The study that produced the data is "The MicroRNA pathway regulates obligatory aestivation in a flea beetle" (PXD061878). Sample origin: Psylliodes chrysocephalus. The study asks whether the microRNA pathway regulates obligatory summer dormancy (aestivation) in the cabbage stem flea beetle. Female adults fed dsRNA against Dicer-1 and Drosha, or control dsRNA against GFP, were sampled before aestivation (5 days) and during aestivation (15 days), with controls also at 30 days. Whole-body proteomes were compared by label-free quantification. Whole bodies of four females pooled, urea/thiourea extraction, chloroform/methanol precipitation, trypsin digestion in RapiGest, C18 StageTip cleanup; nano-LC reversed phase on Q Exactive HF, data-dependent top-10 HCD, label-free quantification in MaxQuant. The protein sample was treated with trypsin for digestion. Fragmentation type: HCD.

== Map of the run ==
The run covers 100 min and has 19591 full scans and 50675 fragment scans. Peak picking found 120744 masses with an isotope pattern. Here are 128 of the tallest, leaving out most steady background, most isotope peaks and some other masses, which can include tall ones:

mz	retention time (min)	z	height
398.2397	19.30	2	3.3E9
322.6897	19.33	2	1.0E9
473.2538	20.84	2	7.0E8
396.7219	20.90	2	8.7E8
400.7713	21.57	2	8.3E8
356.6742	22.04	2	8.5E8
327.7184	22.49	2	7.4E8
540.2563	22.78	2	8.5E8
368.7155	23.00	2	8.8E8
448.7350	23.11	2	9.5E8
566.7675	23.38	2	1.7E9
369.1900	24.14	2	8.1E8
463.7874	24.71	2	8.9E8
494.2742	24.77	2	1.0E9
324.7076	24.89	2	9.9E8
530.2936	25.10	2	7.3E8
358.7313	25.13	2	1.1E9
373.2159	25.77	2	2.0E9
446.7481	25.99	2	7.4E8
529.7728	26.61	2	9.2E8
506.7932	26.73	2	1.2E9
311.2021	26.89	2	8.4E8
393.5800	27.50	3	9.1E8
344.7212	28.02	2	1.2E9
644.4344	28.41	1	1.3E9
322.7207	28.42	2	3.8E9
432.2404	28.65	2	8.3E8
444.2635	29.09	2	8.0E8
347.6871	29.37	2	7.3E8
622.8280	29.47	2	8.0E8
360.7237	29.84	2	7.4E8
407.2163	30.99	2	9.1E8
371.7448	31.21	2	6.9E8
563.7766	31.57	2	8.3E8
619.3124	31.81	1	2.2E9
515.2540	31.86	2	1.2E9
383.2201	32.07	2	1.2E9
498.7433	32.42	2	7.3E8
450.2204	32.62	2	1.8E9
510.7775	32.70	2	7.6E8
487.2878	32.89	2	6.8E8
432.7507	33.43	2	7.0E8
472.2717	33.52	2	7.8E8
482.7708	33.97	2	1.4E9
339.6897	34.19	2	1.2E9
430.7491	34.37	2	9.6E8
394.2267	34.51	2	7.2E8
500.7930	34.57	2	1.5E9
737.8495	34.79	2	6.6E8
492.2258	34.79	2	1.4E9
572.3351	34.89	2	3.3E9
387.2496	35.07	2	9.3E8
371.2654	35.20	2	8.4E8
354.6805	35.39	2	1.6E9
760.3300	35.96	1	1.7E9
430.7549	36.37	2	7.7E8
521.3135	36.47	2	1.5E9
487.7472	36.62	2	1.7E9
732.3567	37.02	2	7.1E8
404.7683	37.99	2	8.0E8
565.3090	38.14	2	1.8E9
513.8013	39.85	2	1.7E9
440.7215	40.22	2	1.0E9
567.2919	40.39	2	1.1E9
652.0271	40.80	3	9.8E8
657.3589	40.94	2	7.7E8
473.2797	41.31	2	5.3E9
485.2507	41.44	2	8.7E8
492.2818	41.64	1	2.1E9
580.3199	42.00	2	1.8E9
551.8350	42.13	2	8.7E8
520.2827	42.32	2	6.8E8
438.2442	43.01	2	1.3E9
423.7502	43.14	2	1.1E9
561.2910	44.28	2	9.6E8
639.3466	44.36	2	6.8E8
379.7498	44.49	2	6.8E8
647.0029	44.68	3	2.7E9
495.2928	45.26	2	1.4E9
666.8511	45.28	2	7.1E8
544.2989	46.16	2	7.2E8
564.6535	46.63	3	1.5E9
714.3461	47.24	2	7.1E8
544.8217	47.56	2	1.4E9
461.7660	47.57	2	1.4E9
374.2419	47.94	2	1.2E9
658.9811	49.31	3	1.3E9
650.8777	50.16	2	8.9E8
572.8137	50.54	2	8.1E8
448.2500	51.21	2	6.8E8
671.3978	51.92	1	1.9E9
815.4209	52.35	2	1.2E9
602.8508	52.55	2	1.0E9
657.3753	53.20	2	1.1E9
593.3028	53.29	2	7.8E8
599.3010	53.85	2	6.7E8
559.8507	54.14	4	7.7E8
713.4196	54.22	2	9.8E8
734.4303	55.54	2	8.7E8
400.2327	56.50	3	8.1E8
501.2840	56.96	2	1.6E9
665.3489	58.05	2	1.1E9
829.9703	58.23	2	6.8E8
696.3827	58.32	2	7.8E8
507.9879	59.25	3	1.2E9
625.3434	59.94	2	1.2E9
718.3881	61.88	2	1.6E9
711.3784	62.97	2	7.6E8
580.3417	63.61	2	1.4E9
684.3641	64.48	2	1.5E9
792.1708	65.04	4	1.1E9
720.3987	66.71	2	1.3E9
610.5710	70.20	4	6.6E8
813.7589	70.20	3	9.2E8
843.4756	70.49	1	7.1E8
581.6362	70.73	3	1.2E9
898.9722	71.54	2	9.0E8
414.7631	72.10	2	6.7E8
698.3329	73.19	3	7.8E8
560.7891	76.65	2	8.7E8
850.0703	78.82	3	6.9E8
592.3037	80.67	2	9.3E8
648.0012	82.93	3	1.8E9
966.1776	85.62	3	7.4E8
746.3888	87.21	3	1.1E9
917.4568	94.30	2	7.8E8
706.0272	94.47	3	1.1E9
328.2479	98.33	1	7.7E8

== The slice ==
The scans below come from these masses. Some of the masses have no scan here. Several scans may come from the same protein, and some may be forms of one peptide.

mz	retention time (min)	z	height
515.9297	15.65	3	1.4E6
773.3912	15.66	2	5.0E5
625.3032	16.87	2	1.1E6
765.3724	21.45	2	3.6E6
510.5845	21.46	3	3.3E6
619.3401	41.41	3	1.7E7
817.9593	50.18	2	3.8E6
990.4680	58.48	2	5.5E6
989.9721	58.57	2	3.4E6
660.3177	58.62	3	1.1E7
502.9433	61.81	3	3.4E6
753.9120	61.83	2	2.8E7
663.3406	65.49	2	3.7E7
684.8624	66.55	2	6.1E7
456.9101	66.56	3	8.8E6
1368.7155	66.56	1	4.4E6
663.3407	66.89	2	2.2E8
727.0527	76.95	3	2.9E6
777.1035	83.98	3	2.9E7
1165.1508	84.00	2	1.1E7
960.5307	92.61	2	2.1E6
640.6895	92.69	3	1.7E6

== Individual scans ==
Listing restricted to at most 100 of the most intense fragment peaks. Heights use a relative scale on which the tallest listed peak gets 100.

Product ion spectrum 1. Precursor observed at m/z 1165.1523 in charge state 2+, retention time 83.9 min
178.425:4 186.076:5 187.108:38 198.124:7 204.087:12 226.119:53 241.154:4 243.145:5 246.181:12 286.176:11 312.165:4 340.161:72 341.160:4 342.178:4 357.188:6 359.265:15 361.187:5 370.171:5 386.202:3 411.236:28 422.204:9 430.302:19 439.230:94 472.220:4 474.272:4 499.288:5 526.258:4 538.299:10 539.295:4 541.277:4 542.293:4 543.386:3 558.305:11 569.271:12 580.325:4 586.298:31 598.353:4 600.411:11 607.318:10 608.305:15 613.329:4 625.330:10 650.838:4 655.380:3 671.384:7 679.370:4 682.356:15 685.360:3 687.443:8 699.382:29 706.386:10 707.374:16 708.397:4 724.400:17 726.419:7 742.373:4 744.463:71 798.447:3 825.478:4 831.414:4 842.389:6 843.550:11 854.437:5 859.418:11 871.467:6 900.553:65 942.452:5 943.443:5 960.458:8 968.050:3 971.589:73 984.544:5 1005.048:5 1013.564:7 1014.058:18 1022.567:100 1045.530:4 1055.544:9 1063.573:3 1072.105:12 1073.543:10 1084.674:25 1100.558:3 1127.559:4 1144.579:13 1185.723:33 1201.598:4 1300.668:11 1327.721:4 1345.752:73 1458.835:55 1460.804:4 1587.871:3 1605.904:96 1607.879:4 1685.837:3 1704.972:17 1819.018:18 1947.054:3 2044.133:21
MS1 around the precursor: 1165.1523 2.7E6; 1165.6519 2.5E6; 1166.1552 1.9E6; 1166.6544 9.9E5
What each peak is: y2 +VK at 246.18, y3 +L at 359.27, y4 +A at 430.30, y5 +L at 543.39, y6 +G at 600.41, y7 +S at 687.44, y8 +G at 744.46, y10 +GV at 900.55, y11 +A at 971.59, y12 +I at 1084.67, y13 +T at 1185.72, y14 +C[Carbamidomethyl] at 1345.75, y15 +L at 1458.84, y16 +F at 1605.90, y17 +V at 1704.97, y18 +N at 1819.02, y20 +PQ at 2044.13, y20++ at 1022.57, y21++ +V at 1072.11, b2 +SV at 187.11, b3 +V at 286.18, b6 +PQN at 625.33, b7 +V at 724.40, b8 +F at 871.47, b9 +L at 984.54, b10 +C[Carbamidomethyl] at 1144.58, y20-H2O++ at 1013.56, y20-NH3++ at 1014.06, b6-H2O at 607.32, b6-NH3 at 608.31, b7-H2O at 706.39, b7-NH3 at 707.37, b8-NH3 at 854.44, b10-NH3 at 1127.56, internal PQ-CO at 198.12, internal PQ at 226.12, internal PQN at 340.16, internal QNV at 342.18, internal NVF at 361.19, internal VPQN at 439.23, internal NVFL at 474.27, internal PQNVF at 586.30, internal PQNVFL at 699.38
Plausible peptides: {"SVVPQNVFLC[Carbamidomethyl]TIAGVGSGLALVK": "99%"}

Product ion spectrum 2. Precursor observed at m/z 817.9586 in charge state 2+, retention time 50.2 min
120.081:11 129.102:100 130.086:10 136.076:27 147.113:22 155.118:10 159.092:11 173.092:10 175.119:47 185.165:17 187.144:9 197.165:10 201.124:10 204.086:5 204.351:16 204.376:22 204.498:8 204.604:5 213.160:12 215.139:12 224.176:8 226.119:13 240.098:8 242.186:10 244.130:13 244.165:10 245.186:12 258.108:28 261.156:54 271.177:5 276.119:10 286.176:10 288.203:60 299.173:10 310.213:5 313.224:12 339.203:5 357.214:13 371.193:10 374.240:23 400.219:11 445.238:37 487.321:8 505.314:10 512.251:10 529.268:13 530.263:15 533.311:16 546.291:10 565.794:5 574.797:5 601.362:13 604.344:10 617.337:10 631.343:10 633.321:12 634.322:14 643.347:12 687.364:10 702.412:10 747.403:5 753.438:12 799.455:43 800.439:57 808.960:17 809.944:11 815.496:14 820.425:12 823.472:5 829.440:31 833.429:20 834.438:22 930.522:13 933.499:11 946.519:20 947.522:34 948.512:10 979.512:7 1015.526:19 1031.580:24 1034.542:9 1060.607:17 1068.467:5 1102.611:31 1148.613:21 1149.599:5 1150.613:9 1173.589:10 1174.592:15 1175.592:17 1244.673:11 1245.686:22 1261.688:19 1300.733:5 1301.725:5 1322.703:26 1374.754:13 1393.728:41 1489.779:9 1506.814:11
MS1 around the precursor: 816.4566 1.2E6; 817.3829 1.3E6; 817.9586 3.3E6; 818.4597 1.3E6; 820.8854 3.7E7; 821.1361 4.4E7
What each peak is: y1 +K at 147.11, y2 +N at 261.16, y3 +L at 374.24, y4 +L at 487.32, y5 +N at 601.36, y6 +T at 702.41, y7 +L at 815.50, y8 +D at 930.52, y9 +T at 1031.58, y10 +A at 1102.61, y12 +GY at 1322.70, y13 +A at 1393.73, y14 +L at 1506.81, b2 +KL at 242.19, b3 +A at 313.22, b5 +GY at 533.31, b6 +A at 604.34, b8 +TD at 820.43, b9 +L at 933.50, b10 +T at 1034.54, b11 +N at 1148.61, b11++ at 574.80, b12 +L at 1261.69, b12++ at 631.34, b13 +L at 1374.75, y1-H2O at 129.10, y1-NH3 at 130.09, y2-NH3 at 244.13, y3-NH3 at 357.21, y14-NH3 at 1489.78, b2-H2O at 224.18, b11-H2O++ at 565.79, b12-NH3 at 1244.67, a5 at 505.31, p-H2O++ at 808.96, imm Y at 136.08
Plausible peptides: {"KLAGYATDLTNLLNK": "99%"}

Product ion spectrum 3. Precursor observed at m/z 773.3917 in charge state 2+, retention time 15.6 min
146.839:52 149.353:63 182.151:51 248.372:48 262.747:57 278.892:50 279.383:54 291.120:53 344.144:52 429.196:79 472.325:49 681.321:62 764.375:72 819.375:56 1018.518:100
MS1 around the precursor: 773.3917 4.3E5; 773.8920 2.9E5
What each peak is: y6 at 819.38, y8 +AK at 1018.52, y11++ +EDV at 681.32, b4 at 429.20, p-H2O++ at 764.38, internal EDV at 344.14
Plausible peptides: {"IAEDVAKEEEKER": "90%"}

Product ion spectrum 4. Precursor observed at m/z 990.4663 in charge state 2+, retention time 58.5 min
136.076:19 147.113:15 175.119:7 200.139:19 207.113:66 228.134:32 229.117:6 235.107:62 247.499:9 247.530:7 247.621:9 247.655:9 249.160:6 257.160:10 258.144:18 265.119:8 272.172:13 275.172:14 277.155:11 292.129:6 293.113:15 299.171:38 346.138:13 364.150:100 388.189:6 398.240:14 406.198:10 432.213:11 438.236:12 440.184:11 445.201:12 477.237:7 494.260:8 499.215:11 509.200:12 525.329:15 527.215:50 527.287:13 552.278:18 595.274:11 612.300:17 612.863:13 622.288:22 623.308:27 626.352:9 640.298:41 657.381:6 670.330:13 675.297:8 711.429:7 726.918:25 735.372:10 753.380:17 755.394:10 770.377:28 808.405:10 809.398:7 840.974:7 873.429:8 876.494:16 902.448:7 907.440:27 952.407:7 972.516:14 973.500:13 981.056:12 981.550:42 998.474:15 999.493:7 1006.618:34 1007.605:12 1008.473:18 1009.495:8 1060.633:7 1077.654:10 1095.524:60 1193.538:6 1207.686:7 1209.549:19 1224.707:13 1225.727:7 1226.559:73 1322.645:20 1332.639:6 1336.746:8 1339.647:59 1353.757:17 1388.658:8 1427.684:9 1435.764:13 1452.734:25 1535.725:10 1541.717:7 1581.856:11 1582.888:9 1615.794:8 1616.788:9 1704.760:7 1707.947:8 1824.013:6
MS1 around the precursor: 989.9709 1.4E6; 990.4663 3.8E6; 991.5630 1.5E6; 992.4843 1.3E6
What each peak is: y1 +K at 147.11, y2 +Q at 275.17, y3 +Y at 438.24, y4 +N at 552.28, y5 +A at 623.31, y6 +F at 770.38, y7 +H at 907.44, y9 +ST at 1095.52, y10 +M at 1226.56, y11 +L at 1339.65, y11++ at 670.33, y12 +L at 1452.73, y13 +Y at 1615.79, y13++ at 808.41, b2 +SF at 235.11, b3 +E at 364.15, b4 +Y at 527.22, b5 +L at 640.30, b6 +L at 753.38, b10 at 1209.55, b12 +FA at 1427.68, b13 +N at 1541.72, b14 +Y at 1704.76, y2-H2O at 257.16, y2-NH3 at 258.14, b3-H2O at 346.14, b4-H2O at 509.20, b5-H2O at 622.29, b6-H2O at 735.37, a2 at 207.11, a4 at 499.22, a5 at 612.30, internal YL-CO at 249.16, internal EY-CO at 265.12, internal YL at 277.16, internal YQ at 292.13, internal EY at 293.11, internal EYL-H2O at 388.19, internal EYL at 406.20, internal FEY at 440.18, imm Y at 136.08, y13 13C at 1616.79
Plausible peptides: {"SFEYLLMSTHFANYQK at M+1": "90%"}

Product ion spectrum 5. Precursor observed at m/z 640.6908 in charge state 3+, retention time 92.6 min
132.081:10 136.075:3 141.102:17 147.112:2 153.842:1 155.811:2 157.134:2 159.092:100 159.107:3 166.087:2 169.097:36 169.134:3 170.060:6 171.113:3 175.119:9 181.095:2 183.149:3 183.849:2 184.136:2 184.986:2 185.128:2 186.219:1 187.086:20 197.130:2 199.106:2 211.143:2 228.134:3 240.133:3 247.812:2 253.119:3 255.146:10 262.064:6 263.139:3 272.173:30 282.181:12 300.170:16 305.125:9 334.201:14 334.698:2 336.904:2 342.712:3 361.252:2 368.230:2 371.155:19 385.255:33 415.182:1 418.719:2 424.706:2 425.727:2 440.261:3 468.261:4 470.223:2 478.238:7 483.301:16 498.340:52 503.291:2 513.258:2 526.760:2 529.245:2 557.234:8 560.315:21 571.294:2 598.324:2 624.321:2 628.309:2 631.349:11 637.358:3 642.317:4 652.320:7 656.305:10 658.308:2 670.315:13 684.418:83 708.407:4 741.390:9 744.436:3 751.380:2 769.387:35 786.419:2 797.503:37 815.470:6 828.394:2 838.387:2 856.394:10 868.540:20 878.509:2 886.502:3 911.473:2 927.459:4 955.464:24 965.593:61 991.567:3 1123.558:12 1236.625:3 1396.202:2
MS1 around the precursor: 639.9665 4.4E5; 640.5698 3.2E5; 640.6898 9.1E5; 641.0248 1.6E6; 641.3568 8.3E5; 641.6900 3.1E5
What each peak is: y1 +R at 175.12, y2 +P at 272.17, y3 +L at 385.26, y4 +L at 498.34, y5 +W at 684.42, y5++ at 342.71, y6 +I at 797.50, y7 +A at 868.54, y8 +P at 965.59, y8++ at 483.30, b2 +VP at 197.13, b5 +TGD at 470.22, b6 +W at 656.31, b7 +L at 769.39, b8 +W at 955.46, b10 +PA at 1123.56, y2-NH3 at 255.15, y3-NH3 at 368.23, y5-NH3++ at 334.20, b7-H2O at 751.38, a2 at 169.13, a6 at 628.31, a7 at 741.39, internal PA-CO at 141.10, internal AI-CO at 157.13, internal PA at 169.10, internal PT-CO at 171.11, internal LP-CO at 183.15, internal AI at 185.13, internal PT at 199.11, internal LP at 211.14, internal PAI at 282.18, internal WL at 300.17, internal PTGD at 371.16, internal LWPA at 468.26, internal PTGDW at 557.23, internal PTGDWL at 670.32, imm W at 159.09
Plausible peptides: {"VPTGDWLWPAIWLLPR": "99%"}

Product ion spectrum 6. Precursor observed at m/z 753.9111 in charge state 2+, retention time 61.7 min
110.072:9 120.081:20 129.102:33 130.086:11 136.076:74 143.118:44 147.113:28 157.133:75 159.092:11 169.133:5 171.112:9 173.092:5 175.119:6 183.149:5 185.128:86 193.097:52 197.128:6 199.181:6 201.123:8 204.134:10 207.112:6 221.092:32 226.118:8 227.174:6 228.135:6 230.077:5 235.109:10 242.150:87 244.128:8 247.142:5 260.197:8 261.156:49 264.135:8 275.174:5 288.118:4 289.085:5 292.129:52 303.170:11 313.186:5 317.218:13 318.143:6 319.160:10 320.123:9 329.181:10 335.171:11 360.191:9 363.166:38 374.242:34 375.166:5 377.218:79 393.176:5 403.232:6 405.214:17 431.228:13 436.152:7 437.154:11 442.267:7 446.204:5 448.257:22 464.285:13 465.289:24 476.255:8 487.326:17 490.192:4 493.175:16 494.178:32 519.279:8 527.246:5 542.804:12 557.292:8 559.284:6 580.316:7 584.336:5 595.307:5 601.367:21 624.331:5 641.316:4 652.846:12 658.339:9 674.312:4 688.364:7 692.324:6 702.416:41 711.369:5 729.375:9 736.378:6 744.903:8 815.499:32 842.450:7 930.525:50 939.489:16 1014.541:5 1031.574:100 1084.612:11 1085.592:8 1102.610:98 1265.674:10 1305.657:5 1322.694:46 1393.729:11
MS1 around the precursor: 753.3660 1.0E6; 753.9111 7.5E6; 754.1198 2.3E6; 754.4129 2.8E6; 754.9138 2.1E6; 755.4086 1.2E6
Relative to scan 2, this peptide measures about 128.10 Da lighter. Recurring here: scan 2's y5, y6, y7, y8, y9, y10, y12 and y13. Shifted by that mass: scan 2's b3 to 185.13 (b2 here), b5 to 405.21 (b4 here), b6 to 476.26 (b5 here), b8 to 692.32 (b7 here).
What each peak is: y1 +K at 147.11, y2 +N at 261.16, y3 +L at 374.24, y4 +L at 487.33, y5 +N at 601.37, y6 +T at 702.42, y7 +L at 815.50, y8 +D at 930.53, y9 +T at 1031.57, y10 +A at 1102.61, y11 +Y at 1265.67, y12 +G at 1322.69, y13 +A at 1393.73, b2 +LA at 185.13, b3 +G at 242.15, b4 +Y at 405.21, b5 +A at 476.26, b7 +TD at 692.32, y1-H2O at 129.10, y1-NH3 at 130.09, y2-NH3 at 244.13, y5-NH3 at 584.34, y9-NH3 at 1014.54, y10-NH3 at 1085.59, y10-H2O++ at 542.80, y11-H2O++ at 624.33, y12-NH3 at 1305.66, y12-H2O++ at 652.85, y13-H2O++ at 688.36, b6-H2O at 559.28, b7-H2O at 674.31, a2 at 157.13, a4 at 377.22, a5 at 448.26, p-H2O++ at 744.90, internal AT at 173.09, internal GY-CO at 193.10, internal LL-CO at 199.18, internal YA-CO at 207.11, internal GY at 221.09, internal LL at 227.17, internal NL at 228.14, internal YA at 235.11, internal ATD at 288.12, internal AGY at 292.13, internal LTN at 329.18, internal AGYA at 363.17, internal GYAT at 393.18, internal LTNL at 442.27, imm Y at 136.08
Plausible peptides: {"LAGYATDLTNLLNK": "99%"}

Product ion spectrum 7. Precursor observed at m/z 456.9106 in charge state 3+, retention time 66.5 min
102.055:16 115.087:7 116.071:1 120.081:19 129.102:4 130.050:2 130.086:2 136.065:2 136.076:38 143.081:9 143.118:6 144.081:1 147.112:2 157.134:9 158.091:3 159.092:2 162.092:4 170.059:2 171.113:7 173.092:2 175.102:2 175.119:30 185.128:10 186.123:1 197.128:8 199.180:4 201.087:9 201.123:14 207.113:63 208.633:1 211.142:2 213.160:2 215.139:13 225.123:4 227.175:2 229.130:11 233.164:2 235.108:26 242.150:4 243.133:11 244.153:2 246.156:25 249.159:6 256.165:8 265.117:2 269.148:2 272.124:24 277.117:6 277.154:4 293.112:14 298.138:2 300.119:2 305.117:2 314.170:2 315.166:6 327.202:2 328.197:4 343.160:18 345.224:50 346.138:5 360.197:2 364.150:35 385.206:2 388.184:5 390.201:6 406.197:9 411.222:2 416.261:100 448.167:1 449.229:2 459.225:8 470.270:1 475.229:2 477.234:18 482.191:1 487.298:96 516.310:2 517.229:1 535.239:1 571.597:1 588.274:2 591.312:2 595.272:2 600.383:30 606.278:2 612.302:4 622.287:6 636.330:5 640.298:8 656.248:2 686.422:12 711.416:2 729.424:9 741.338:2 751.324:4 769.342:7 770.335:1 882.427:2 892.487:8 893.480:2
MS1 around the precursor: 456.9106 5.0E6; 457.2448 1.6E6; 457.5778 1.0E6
What each peak is: y1 +R at 175.12, y2 +A at 246.16, y3 +V at 345.22, y4 +A at 416.26, y4++ at 208.63, y5 +A at 487.30, y5++ at 244.15, y6 +L at 600.38, y7 +E at 729.42, y8 +Y at 892.49, b2 +SF at 235.11, b3 +E at 364.15, b4 +L at 477.23, b5 +Y at 640.30, b6 +E at 769.34, b7 +L at 882.43, y1-NH3 at 158.09, y2-NH3 at 229.13, y3-NH3 at 328.20, y5-NH3 at 470.27, y7-H2O at 711.42, b3-H2O at 346.14, b4-H2O at 459.23, b5-H2O at 622.29, b6-H2O at 751.32, a2 at 207.11, a5 at 612.30, internal AA-CO at 115.09, internal AA at 143.08, internal AV-CO at 143.12, internal LA-CO at 157.13, internal AV at 171.11, internal LA at 185.13, internal EL-CO at 215.14, internal EL-H2O at 225.12, internal AAV at 242.15, internal EL at 243.13, internal LY-CO at 249.16, internal LAA at 256.17, internal YE-CO at 265.12, internal FE at 277.12, internal LY at 277.15, internal YE at 293.11, internal ELA at 314.17, internal ELAA at 385.21, internal ELY-H2O at 388.18, internal FEL at 390.20, internal ELY at 406.20, internal ELYE at 535.24, imm E at 102.06, imm F at 120.08, imm Y at 136.08
Plausible peptides: {"SFELYELAAVAR": "99%"}

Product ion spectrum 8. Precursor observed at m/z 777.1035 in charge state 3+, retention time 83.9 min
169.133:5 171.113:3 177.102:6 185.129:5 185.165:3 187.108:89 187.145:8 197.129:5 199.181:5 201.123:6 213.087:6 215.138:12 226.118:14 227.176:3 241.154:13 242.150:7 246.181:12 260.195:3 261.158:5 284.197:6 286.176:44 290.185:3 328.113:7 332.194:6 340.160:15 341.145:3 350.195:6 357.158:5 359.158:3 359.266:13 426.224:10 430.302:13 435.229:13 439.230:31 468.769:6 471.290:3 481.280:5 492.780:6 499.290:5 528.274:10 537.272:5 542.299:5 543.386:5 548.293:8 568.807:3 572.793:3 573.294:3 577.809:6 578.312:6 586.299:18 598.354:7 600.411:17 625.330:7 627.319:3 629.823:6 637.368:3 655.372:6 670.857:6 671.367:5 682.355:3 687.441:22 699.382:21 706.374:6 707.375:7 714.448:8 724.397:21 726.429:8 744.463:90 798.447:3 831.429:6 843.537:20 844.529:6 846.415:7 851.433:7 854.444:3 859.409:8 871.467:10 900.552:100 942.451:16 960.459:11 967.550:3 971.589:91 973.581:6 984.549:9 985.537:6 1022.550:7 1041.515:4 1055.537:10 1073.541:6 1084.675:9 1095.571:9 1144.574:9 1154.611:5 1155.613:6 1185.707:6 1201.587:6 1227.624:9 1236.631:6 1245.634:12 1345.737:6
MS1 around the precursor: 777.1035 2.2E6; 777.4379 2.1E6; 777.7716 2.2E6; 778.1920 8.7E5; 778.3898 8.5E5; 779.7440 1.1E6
The same neutral mass as scan 1, in a different charge state and at about the same time. Shared peaks include scan 1's y6, y7, y8, y10, y11, y12, y13 and y14.
What each peak is: y2 +VK at 246.18, y3 +L at 359.27, y4 +A at 430.30, y5 +L at 543.39, y6 +G at 600.41, y7 +S at 687.44, y8 +G at 744.46, y9 +V at 843.54, y10 +G at 900.55, y11 +A at 971.59, y12 +I at 1084.68, y13 +T at 1185.71, y14 +C[Carbamidomethyl] at 1345.74, b2 +SV at 187.11, b3 +V at 286.18, b6 +PQN at 625.33, b7 +V at 724.40, b8 +F at 871.47, b9 +L at 984.55, b10 +C[Carbamidomethyl] at 1144.57, b11 +T at 1245.63, b7-NH3 at 707.38, b8-NH3 at 854.44, b11-H2O at 1227.62, internal VP-CO at 169.13, internal GL at 171.11, internal IA at 185.13, internal TI-CO at 187.15, internal VP at 197.13, internal TI at 215.14, internal PQ at 226.12, internal IAG at 242.15, internal FL at 261.16, internal ALV at 284.20, internal PQN at 340.16, internal VPQN at 439.23, internal PQNVF at 586.30, internal PQNVFL at 699.38
Plausible peptides: {"SVVPQNVFLC[Carbamidomethyl]TIAGVGSGLALVK": "99%"}

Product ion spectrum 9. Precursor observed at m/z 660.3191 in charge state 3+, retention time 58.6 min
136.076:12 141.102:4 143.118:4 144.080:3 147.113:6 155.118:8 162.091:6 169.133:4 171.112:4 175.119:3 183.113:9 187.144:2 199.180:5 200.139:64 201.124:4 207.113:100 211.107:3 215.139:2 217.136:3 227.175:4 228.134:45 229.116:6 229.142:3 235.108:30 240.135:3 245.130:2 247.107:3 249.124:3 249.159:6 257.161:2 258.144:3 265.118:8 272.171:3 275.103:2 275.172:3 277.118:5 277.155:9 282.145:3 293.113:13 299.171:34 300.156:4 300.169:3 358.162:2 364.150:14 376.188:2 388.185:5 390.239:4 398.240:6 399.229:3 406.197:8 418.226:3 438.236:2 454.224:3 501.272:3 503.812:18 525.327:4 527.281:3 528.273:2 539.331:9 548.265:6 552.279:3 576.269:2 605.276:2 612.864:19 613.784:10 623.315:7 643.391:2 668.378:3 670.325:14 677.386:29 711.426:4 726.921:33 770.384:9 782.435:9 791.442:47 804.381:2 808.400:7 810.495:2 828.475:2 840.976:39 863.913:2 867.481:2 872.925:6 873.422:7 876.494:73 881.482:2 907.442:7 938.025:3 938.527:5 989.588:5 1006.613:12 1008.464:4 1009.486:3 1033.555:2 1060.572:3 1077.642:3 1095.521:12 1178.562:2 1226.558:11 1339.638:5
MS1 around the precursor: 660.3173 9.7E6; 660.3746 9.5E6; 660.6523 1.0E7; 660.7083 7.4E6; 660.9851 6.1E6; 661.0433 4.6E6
What each peak is: y1 +K at 147.11, y2 +Q at 275.17, y3 +Y at 438.24, y4 +N at 552.28, y5 +A at 623.32, y6 +F at 770.38, y7 +H at 907.44, y7++ at 454.22, y9 +ST at 1095.52, y9++ at 548.27, y10 +M at 1226.56, y10++ at 613.78, y11 +L at 1339.64, y11++ at 670.33, y13++ +YL at 808.40, y14++ +E at 872.93, b2 +SF at 235.11, b3 +E at 364.15, y2-H2O at 257.16, y2-NH3 at 258.14, y3-NH3++ at 211.11, y14-H2O++ at 863.91, a2 at 207.11, internal EYL-H2O at 388.19, internal YLL at 390.24, internal EYL at 406.20, imm Y at 136.08, y14++ 13C at 873.42
Plausible peptides: {"SFEYLLMSTHFANYQK": "99%"}

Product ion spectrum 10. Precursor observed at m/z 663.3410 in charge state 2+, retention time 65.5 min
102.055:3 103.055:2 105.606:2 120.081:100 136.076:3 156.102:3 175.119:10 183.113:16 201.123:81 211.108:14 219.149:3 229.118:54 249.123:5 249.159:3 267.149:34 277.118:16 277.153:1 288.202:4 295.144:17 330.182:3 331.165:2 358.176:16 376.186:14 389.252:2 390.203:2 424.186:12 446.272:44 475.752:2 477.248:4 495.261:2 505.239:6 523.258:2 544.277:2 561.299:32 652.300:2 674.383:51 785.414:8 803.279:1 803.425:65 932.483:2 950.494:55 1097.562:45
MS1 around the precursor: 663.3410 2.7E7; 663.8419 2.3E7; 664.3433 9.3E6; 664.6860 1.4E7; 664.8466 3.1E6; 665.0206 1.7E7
What each peak is: y8++ at 475.75, y9 +F at 1097.56, b2 +EV at 229.12, b3 +F at 376.19, b8 at 950.49, b2-H2O at 211.11, b3-H2O at 358.18, b8-H2O at 932.48, a1 at 102.06, a2 at 201.12, internal LY-CO at 249.16, internal LY at 277.15, imm F at 120.08, imm Y at 136.08
Plausible peptides: {"EVFALLYNDNK": "80%"}

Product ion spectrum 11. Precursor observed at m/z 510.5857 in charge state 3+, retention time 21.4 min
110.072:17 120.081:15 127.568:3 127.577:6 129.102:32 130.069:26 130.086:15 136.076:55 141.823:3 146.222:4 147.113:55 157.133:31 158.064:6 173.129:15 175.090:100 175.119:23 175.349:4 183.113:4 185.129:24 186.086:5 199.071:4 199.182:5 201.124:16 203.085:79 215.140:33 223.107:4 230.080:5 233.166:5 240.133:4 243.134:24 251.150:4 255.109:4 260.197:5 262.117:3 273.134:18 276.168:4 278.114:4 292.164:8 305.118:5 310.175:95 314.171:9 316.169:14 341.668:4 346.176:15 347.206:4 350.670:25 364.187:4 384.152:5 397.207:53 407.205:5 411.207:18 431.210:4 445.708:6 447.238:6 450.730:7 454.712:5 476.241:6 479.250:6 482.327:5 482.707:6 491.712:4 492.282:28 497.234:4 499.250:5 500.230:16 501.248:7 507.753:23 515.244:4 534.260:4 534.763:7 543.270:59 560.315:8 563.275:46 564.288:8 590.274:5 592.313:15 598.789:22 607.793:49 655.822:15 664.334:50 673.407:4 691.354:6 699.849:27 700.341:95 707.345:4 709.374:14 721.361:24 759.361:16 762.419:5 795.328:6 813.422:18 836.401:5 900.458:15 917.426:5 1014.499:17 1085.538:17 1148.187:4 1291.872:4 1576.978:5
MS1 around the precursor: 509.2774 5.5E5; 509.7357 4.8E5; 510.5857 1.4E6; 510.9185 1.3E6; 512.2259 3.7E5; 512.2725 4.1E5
What each peak is: y1 +R at 175.12, y2 +T at 276.17, y3 +A at 347.21, y4 +E at 476.24, y5 +S at 563.28, y6 +H at 700.34, y6++ at 350.67, y7 +I at 813.42, y8 +S at 900.46, y8++ at 450.73, y9 +N at 1014.50, y9++ at 507.75, y10 +A at 1085.54, y10++ at 543.27, y11++ +E at 607.79, y12++ +L at 664.33, y13++ +A at 699.85, b2 +MA at 203.09, b3 +L at 316.17, y5-H2O++ at 273.13, y6-H2O++ at 341.67, y10-H2O++ at 534.26, y10-NH3++ at 534.76, y11-H2O++ at 598.79, y12-NH3++ at 655.82, a2 at 175.09, internal AL-CO at 157.13, internal SI-CO at 173.13, internal SI-H2O at 183.11, internal AL at 185.13, internal AN at 186.09, internal SI at 201.12, internal LE-CO at 215.14, internal LE at 243.13, internal IH at 251.15, internal ALE at 314.17, imm H at 110.07
Plausible peptides: {"MALEANSIHSEATR": "99%"}

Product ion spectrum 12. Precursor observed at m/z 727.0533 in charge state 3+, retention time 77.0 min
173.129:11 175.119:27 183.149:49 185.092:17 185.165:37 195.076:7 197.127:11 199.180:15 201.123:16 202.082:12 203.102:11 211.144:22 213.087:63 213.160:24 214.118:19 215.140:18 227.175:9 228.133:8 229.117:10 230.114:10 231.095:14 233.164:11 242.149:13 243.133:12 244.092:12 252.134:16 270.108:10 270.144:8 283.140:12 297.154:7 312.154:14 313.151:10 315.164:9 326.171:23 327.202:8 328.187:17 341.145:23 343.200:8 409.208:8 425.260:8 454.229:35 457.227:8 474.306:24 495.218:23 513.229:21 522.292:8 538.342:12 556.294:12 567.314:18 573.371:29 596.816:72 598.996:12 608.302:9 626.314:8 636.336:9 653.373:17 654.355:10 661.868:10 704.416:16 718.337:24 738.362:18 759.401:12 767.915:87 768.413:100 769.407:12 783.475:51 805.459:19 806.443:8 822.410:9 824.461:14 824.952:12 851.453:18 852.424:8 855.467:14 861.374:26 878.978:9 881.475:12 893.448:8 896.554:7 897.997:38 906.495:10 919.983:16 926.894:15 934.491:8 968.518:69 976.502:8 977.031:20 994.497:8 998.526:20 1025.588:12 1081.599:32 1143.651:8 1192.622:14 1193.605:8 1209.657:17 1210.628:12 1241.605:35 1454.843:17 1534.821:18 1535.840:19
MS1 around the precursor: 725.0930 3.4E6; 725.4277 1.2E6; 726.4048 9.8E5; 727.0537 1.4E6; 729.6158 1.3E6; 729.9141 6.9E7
What each peak is: y1 +R at 175.12, y3 +LH at 425.26, y4 +L at 538.34, y5 +D at 653.37, y6 +D at 768.41, y7 +L at 881.48, y8 +S at 968.52, y9 +I at 1081.60, y10 +Q at 1209.66, y11++ +I at 661.87, y13 +PD at 1534.82, y13++ at 767.92, y14++ +I at 824.46, b2 +ET at 231.10, b11 at 1210.63, y5-NH3 at 636.34, y10-NH3++ at 596.82, y13-NH3++ at 759.40, b2-H2O at 213.09, b3-H2O at 312.15, b5-H2O at 513.23, b6-H2O at 626.31, b11-H2O at 1192.62, b11-NH3 at 1193.61, a2 at 203.10, internal TVN-H2O at 297.15, internal TVN at 315.16, internal IPD at 326.17, internal PDIQ at 454.23, internal LDDL at 457.23, internal PDIQI at 567.31
Plausible peptides: {"ETVNSIPDIQISLDDLLHR at M+1": "99%"}

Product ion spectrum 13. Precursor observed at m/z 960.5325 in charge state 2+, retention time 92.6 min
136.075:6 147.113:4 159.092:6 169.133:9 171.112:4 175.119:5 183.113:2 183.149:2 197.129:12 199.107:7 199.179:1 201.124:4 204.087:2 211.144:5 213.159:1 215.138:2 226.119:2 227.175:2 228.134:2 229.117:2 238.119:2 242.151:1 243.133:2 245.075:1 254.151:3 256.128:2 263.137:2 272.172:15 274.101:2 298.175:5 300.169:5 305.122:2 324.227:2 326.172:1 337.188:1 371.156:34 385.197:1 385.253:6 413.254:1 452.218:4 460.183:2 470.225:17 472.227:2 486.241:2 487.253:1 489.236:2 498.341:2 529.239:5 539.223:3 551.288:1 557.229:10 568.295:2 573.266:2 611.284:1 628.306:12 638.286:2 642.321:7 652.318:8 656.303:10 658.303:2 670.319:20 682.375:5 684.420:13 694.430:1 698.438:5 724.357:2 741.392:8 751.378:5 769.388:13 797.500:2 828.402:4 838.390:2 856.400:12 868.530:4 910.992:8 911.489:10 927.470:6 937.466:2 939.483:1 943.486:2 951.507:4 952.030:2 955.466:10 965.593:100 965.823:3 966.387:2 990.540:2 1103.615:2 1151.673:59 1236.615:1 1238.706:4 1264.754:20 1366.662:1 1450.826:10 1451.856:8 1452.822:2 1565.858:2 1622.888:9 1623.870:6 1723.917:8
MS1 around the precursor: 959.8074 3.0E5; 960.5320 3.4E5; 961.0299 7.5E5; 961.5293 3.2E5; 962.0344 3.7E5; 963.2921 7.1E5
Same neutral mass as scan 5, in a different charge state and at about the same time. Shared peaks include scan 5's y1, y2, y3, y4, y5, y6, y7 and y8.
What each peak is: y1 +R at 175.12, y2 +P at 272.17, y3 +L at 385.25, y4 +L at 498.34, y5 +W at 684.42, y6 +I at 797.50, y7 +A at 868.53, y8 +P at 965.59, y9 +W at 1151.67, y10 +L at 1264.75, y11 +W at 1450.83, y12 +D at 1565.86, y13 +G at 1622.89, y14 +T at 1723.92, y15++ +P at 910.99, b2 +VP at 197.13, b3 +T at 298.18, b5 +GD at 470.23, b6 +W at 656.30, b7 +L at 769.39, b8 +W at 955.47, b4-H2O at 337.19, b5-H2O at 452.22, b6-H2O at 638.29, b7-H2O at 751.38, b8-H2O at 937.47, a2 at 169.13, a6 at 628.31, a7 at 741.39, a8 at 927.47, internal PT-CO at 171.11, internal LP-CO at 183.15, internal PT at 199.11, internal LL-CO at 199.18, internal LP at 211.14, internal LL at 227.18, internal PTG-H2O at 238.12, internal PTG at 256.13, internal TGD at 274.10, internal WL at 300.17, internal LLP at 324.23, internal PTGD at 371.16, internal IWL at 413.25, internal TGDW at 460.18, internal PTGDWL at 670.32, internal PAIWLL at 694.43, imm W at 159.09, y15++ 13C at 911.49
Plausible peptides: {"VPTGDWLWPAIWLLPR": "99%"}

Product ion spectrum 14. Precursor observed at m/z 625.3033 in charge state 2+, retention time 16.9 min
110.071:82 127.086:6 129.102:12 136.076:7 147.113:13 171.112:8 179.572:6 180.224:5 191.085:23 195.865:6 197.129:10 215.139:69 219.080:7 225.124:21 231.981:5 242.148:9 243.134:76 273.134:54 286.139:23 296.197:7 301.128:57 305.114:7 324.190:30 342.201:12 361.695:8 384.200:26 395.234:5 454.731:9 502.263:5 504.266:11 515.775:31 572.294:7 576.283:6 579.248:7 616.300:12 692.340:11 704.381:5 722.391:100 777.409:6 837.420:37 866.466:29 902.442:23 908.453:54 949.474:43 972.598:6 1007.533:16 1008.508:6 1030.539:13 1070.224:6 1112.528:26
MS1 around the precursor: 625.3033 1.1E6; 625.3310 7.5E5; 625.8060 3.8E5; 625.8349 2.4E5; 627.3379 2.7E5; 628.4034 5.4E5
What each peak is: y1 +K at 147.11, y5 at 579.25, y6 +L at 692.34, y9 +SAV at 949.47, y10 +Y at 1112.53, b2 +HY at 301.13, y1-H2O at 129.10, b7-H2O++ at 384.20, a2 at 273.13, p-H2O++ at 616.30, imm H at 110.07, imm Y at 136.08
Plausible peptides: {"HYSAVLNC[Carbamidomethyl]SAK": "99%"}

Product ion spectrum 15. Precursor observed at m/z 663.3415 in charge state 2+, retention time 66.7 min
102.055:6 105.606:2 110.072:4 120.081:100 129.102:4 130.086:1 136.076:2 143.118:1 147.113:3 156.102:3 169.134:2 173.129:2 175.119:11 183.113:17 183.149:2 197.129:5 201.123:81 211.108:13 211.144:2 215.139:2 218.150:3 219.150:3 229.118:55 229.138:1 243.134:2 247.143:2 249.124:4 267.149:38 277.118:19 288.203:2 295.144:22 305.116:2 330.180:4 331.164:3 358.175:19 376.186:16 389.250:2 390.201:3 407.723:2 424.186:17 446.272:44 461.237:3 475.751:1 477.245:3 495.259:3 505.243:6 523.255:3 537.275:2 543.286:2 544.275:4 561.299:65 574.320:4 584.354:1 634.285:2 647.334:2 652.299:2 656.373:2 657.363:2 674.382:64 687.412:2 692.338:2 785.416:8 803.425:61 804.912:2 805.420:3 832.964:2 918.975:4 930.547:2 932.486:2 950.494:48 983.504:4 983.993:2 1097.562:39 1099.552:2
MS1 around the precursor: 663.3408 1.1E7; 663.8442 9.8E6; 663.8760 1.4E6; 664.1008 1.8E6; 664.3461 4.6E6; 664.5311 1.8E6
What each peak is: y1 +K at 147.11, y8++ at 475.75, y9 +F at 1097.56, b2 +EV at 229.12, b3 +F at 376.19, b8 at 950.49, y1-H2O at 129.10, y1-NH3 at 130.09, b2-H2O at 211.11, b3-H2O at 358.18, b8-H2O at 932.49, a1 at 102.06, a2 at 201.12, internal VF-CO at 219.15, internal VF at 247.14, imm F at 120.08, imm Y at 136.08
Plausible peptides: {"EVFALLYNDNK": "80%"}

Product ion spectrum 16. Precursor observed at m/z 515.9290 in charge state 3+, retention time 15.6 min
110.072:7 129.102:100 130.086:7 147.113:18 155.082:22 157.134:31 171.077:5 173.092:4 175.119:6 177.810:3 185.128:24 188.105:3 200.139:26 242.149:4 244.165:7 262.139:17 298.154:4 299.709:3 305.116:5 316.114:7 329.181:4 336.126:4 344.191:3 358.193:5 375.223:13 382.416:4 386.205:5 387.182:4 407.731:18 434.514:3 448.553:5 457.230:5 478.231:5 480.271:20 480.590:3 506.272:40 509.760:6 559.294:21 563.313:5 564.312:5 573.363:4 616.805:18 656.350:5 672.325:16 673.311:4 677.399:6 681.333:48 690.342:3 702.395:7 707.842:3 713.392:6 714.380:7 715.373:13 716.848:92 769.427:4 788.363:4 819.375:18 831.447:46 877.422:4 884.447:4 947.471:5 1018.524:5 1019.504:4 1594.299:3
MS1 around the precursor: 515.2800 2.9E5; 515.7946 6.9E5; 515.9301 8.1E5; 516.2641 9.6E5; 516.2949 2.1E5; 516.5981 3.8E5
The same neutral mass as scan 3, at another charge and at about the same time. Shared peaks include scan 3's y6, y8 and y11++.
What each peak is: y1 +R at 175.12, y5 at 690.34, y6 +E at 819.38, y7 +K at 947.47, y8 +A at 1018.52, y8++ at 509.76, y9++ +V at 559.29, y10++ +D at 616.81, y11++ +E at 681.33, y12++ +A at 716.85, y12+++ at 478.23, b2 +IA at 185.13, y5-H2O at 672.33, y5-NH3 at 673.31, y12-H2O++ at 707.84, a2 at 157.13, internal AED at 316.11, internal AKE at 329.18
Plausible peptides: {"IAEDVAKEEEKER": "99%"}

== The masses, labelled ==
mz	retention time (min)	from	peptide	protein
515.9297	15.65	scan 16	IAEDVAKEEEKER	Ferritin (A0A9P0CJ53)
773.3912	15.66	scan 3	IAEDVAKEEEKER	Ferritin (A0A9P0CJ53)
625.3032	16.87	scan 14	HYSAVLNC[Carbamidomethyl]SAK	Ferritin (A0A9P0CJ53)
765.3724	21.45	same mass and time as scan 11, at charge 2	MALEANSIHSEATR	Ferritin (A0A9P0CJ53)
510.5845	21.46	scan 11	MALEANSIHSEATR	Ferritin (A0A9P0CJ53)
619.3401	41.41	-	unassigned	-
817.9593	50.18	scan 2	KLAGYATDLTNLLNK	Ferritin (A0A9P0CJ53)
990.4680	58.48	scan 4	SFEYLLMSTHFANYQK at M+1	Ferritin (A0A9P0CJ53)
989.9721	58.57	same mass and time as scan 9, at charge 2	SFEYLLMSTHFANYQK	Ferritin (A0A9P0CJ53)
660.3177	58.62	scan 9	SFEYLLMSTHFANYQK	Ferritin (A0A9P0CJ53)
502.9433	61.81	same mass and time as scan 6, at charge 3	LAGYATDLTNLLNK	Ferritin (A0A9P0CJ53)
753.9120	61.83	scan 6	LAGYATDLTNLLNK	Ferritin (A0A9P0CJ53)
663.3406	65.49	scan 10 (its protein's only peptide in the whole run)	EVFALLYNDNK (uncertain)	DNA methyltransferase 1-associated protein 1 (A0A9P0G689), if the peptide is right (rests on one peptide)
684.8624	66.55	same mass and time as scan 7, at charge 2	SFELYELAAVAR	Ferritin (A0A9P0CJ53)
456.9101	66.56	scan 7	SFELYELAAVAR	Ferritin (A0A9P0CJ53)
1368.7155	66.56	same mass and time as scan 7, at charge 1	SFELYELAAVAR	Ferritin (A0A9P0CJ53)
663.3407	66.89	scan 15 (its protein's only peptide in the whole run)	EVFALLYNDNK (uncertain)	DNA methyltransferase 1-associated protein 1 (A0A9P0G689), if the peptide is right (rests on one peptide)
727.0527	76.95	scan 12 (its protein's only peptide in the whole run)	ETVNSIPDIQISLDDLLHR at M+1	Uncharacterized protein (A0A9P0CWJ7) (rests on one peptide)
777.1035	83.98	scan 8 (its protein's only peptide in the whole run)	SVVPQNVFLC[Carbamidomethyl]TIAGVGSGLALVK	Uncharacterized protein (A0A9P0D055) (rests on one peptide)
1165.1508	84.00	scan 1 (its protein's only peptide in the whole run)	SVVPQNVFLC[Carbamidomethyl]TIAGVGSGLALVK	Uncharacterized protein (A0A9P0D055) (rests on one peptide)
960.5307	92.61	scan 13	VPTGDWLWPAIWLLPR	GH16 domain-containing protein (A0A9P0CW18)
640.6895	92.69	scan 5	VPTGDWLWPAIWLLPR	GH16 domain-containing protein (A0A9P0CW18)

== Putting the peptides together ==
- Scans 2, 3, 4, 6, 7, 9, 11, 14 and 16: 7 peptides of Ferritin (PSYICH_LOCUS2826, A0A9P0CJ53). These scans cover residues 35-45, 67-82, 121-145, 153-166 and 194-208 of its 228 residues.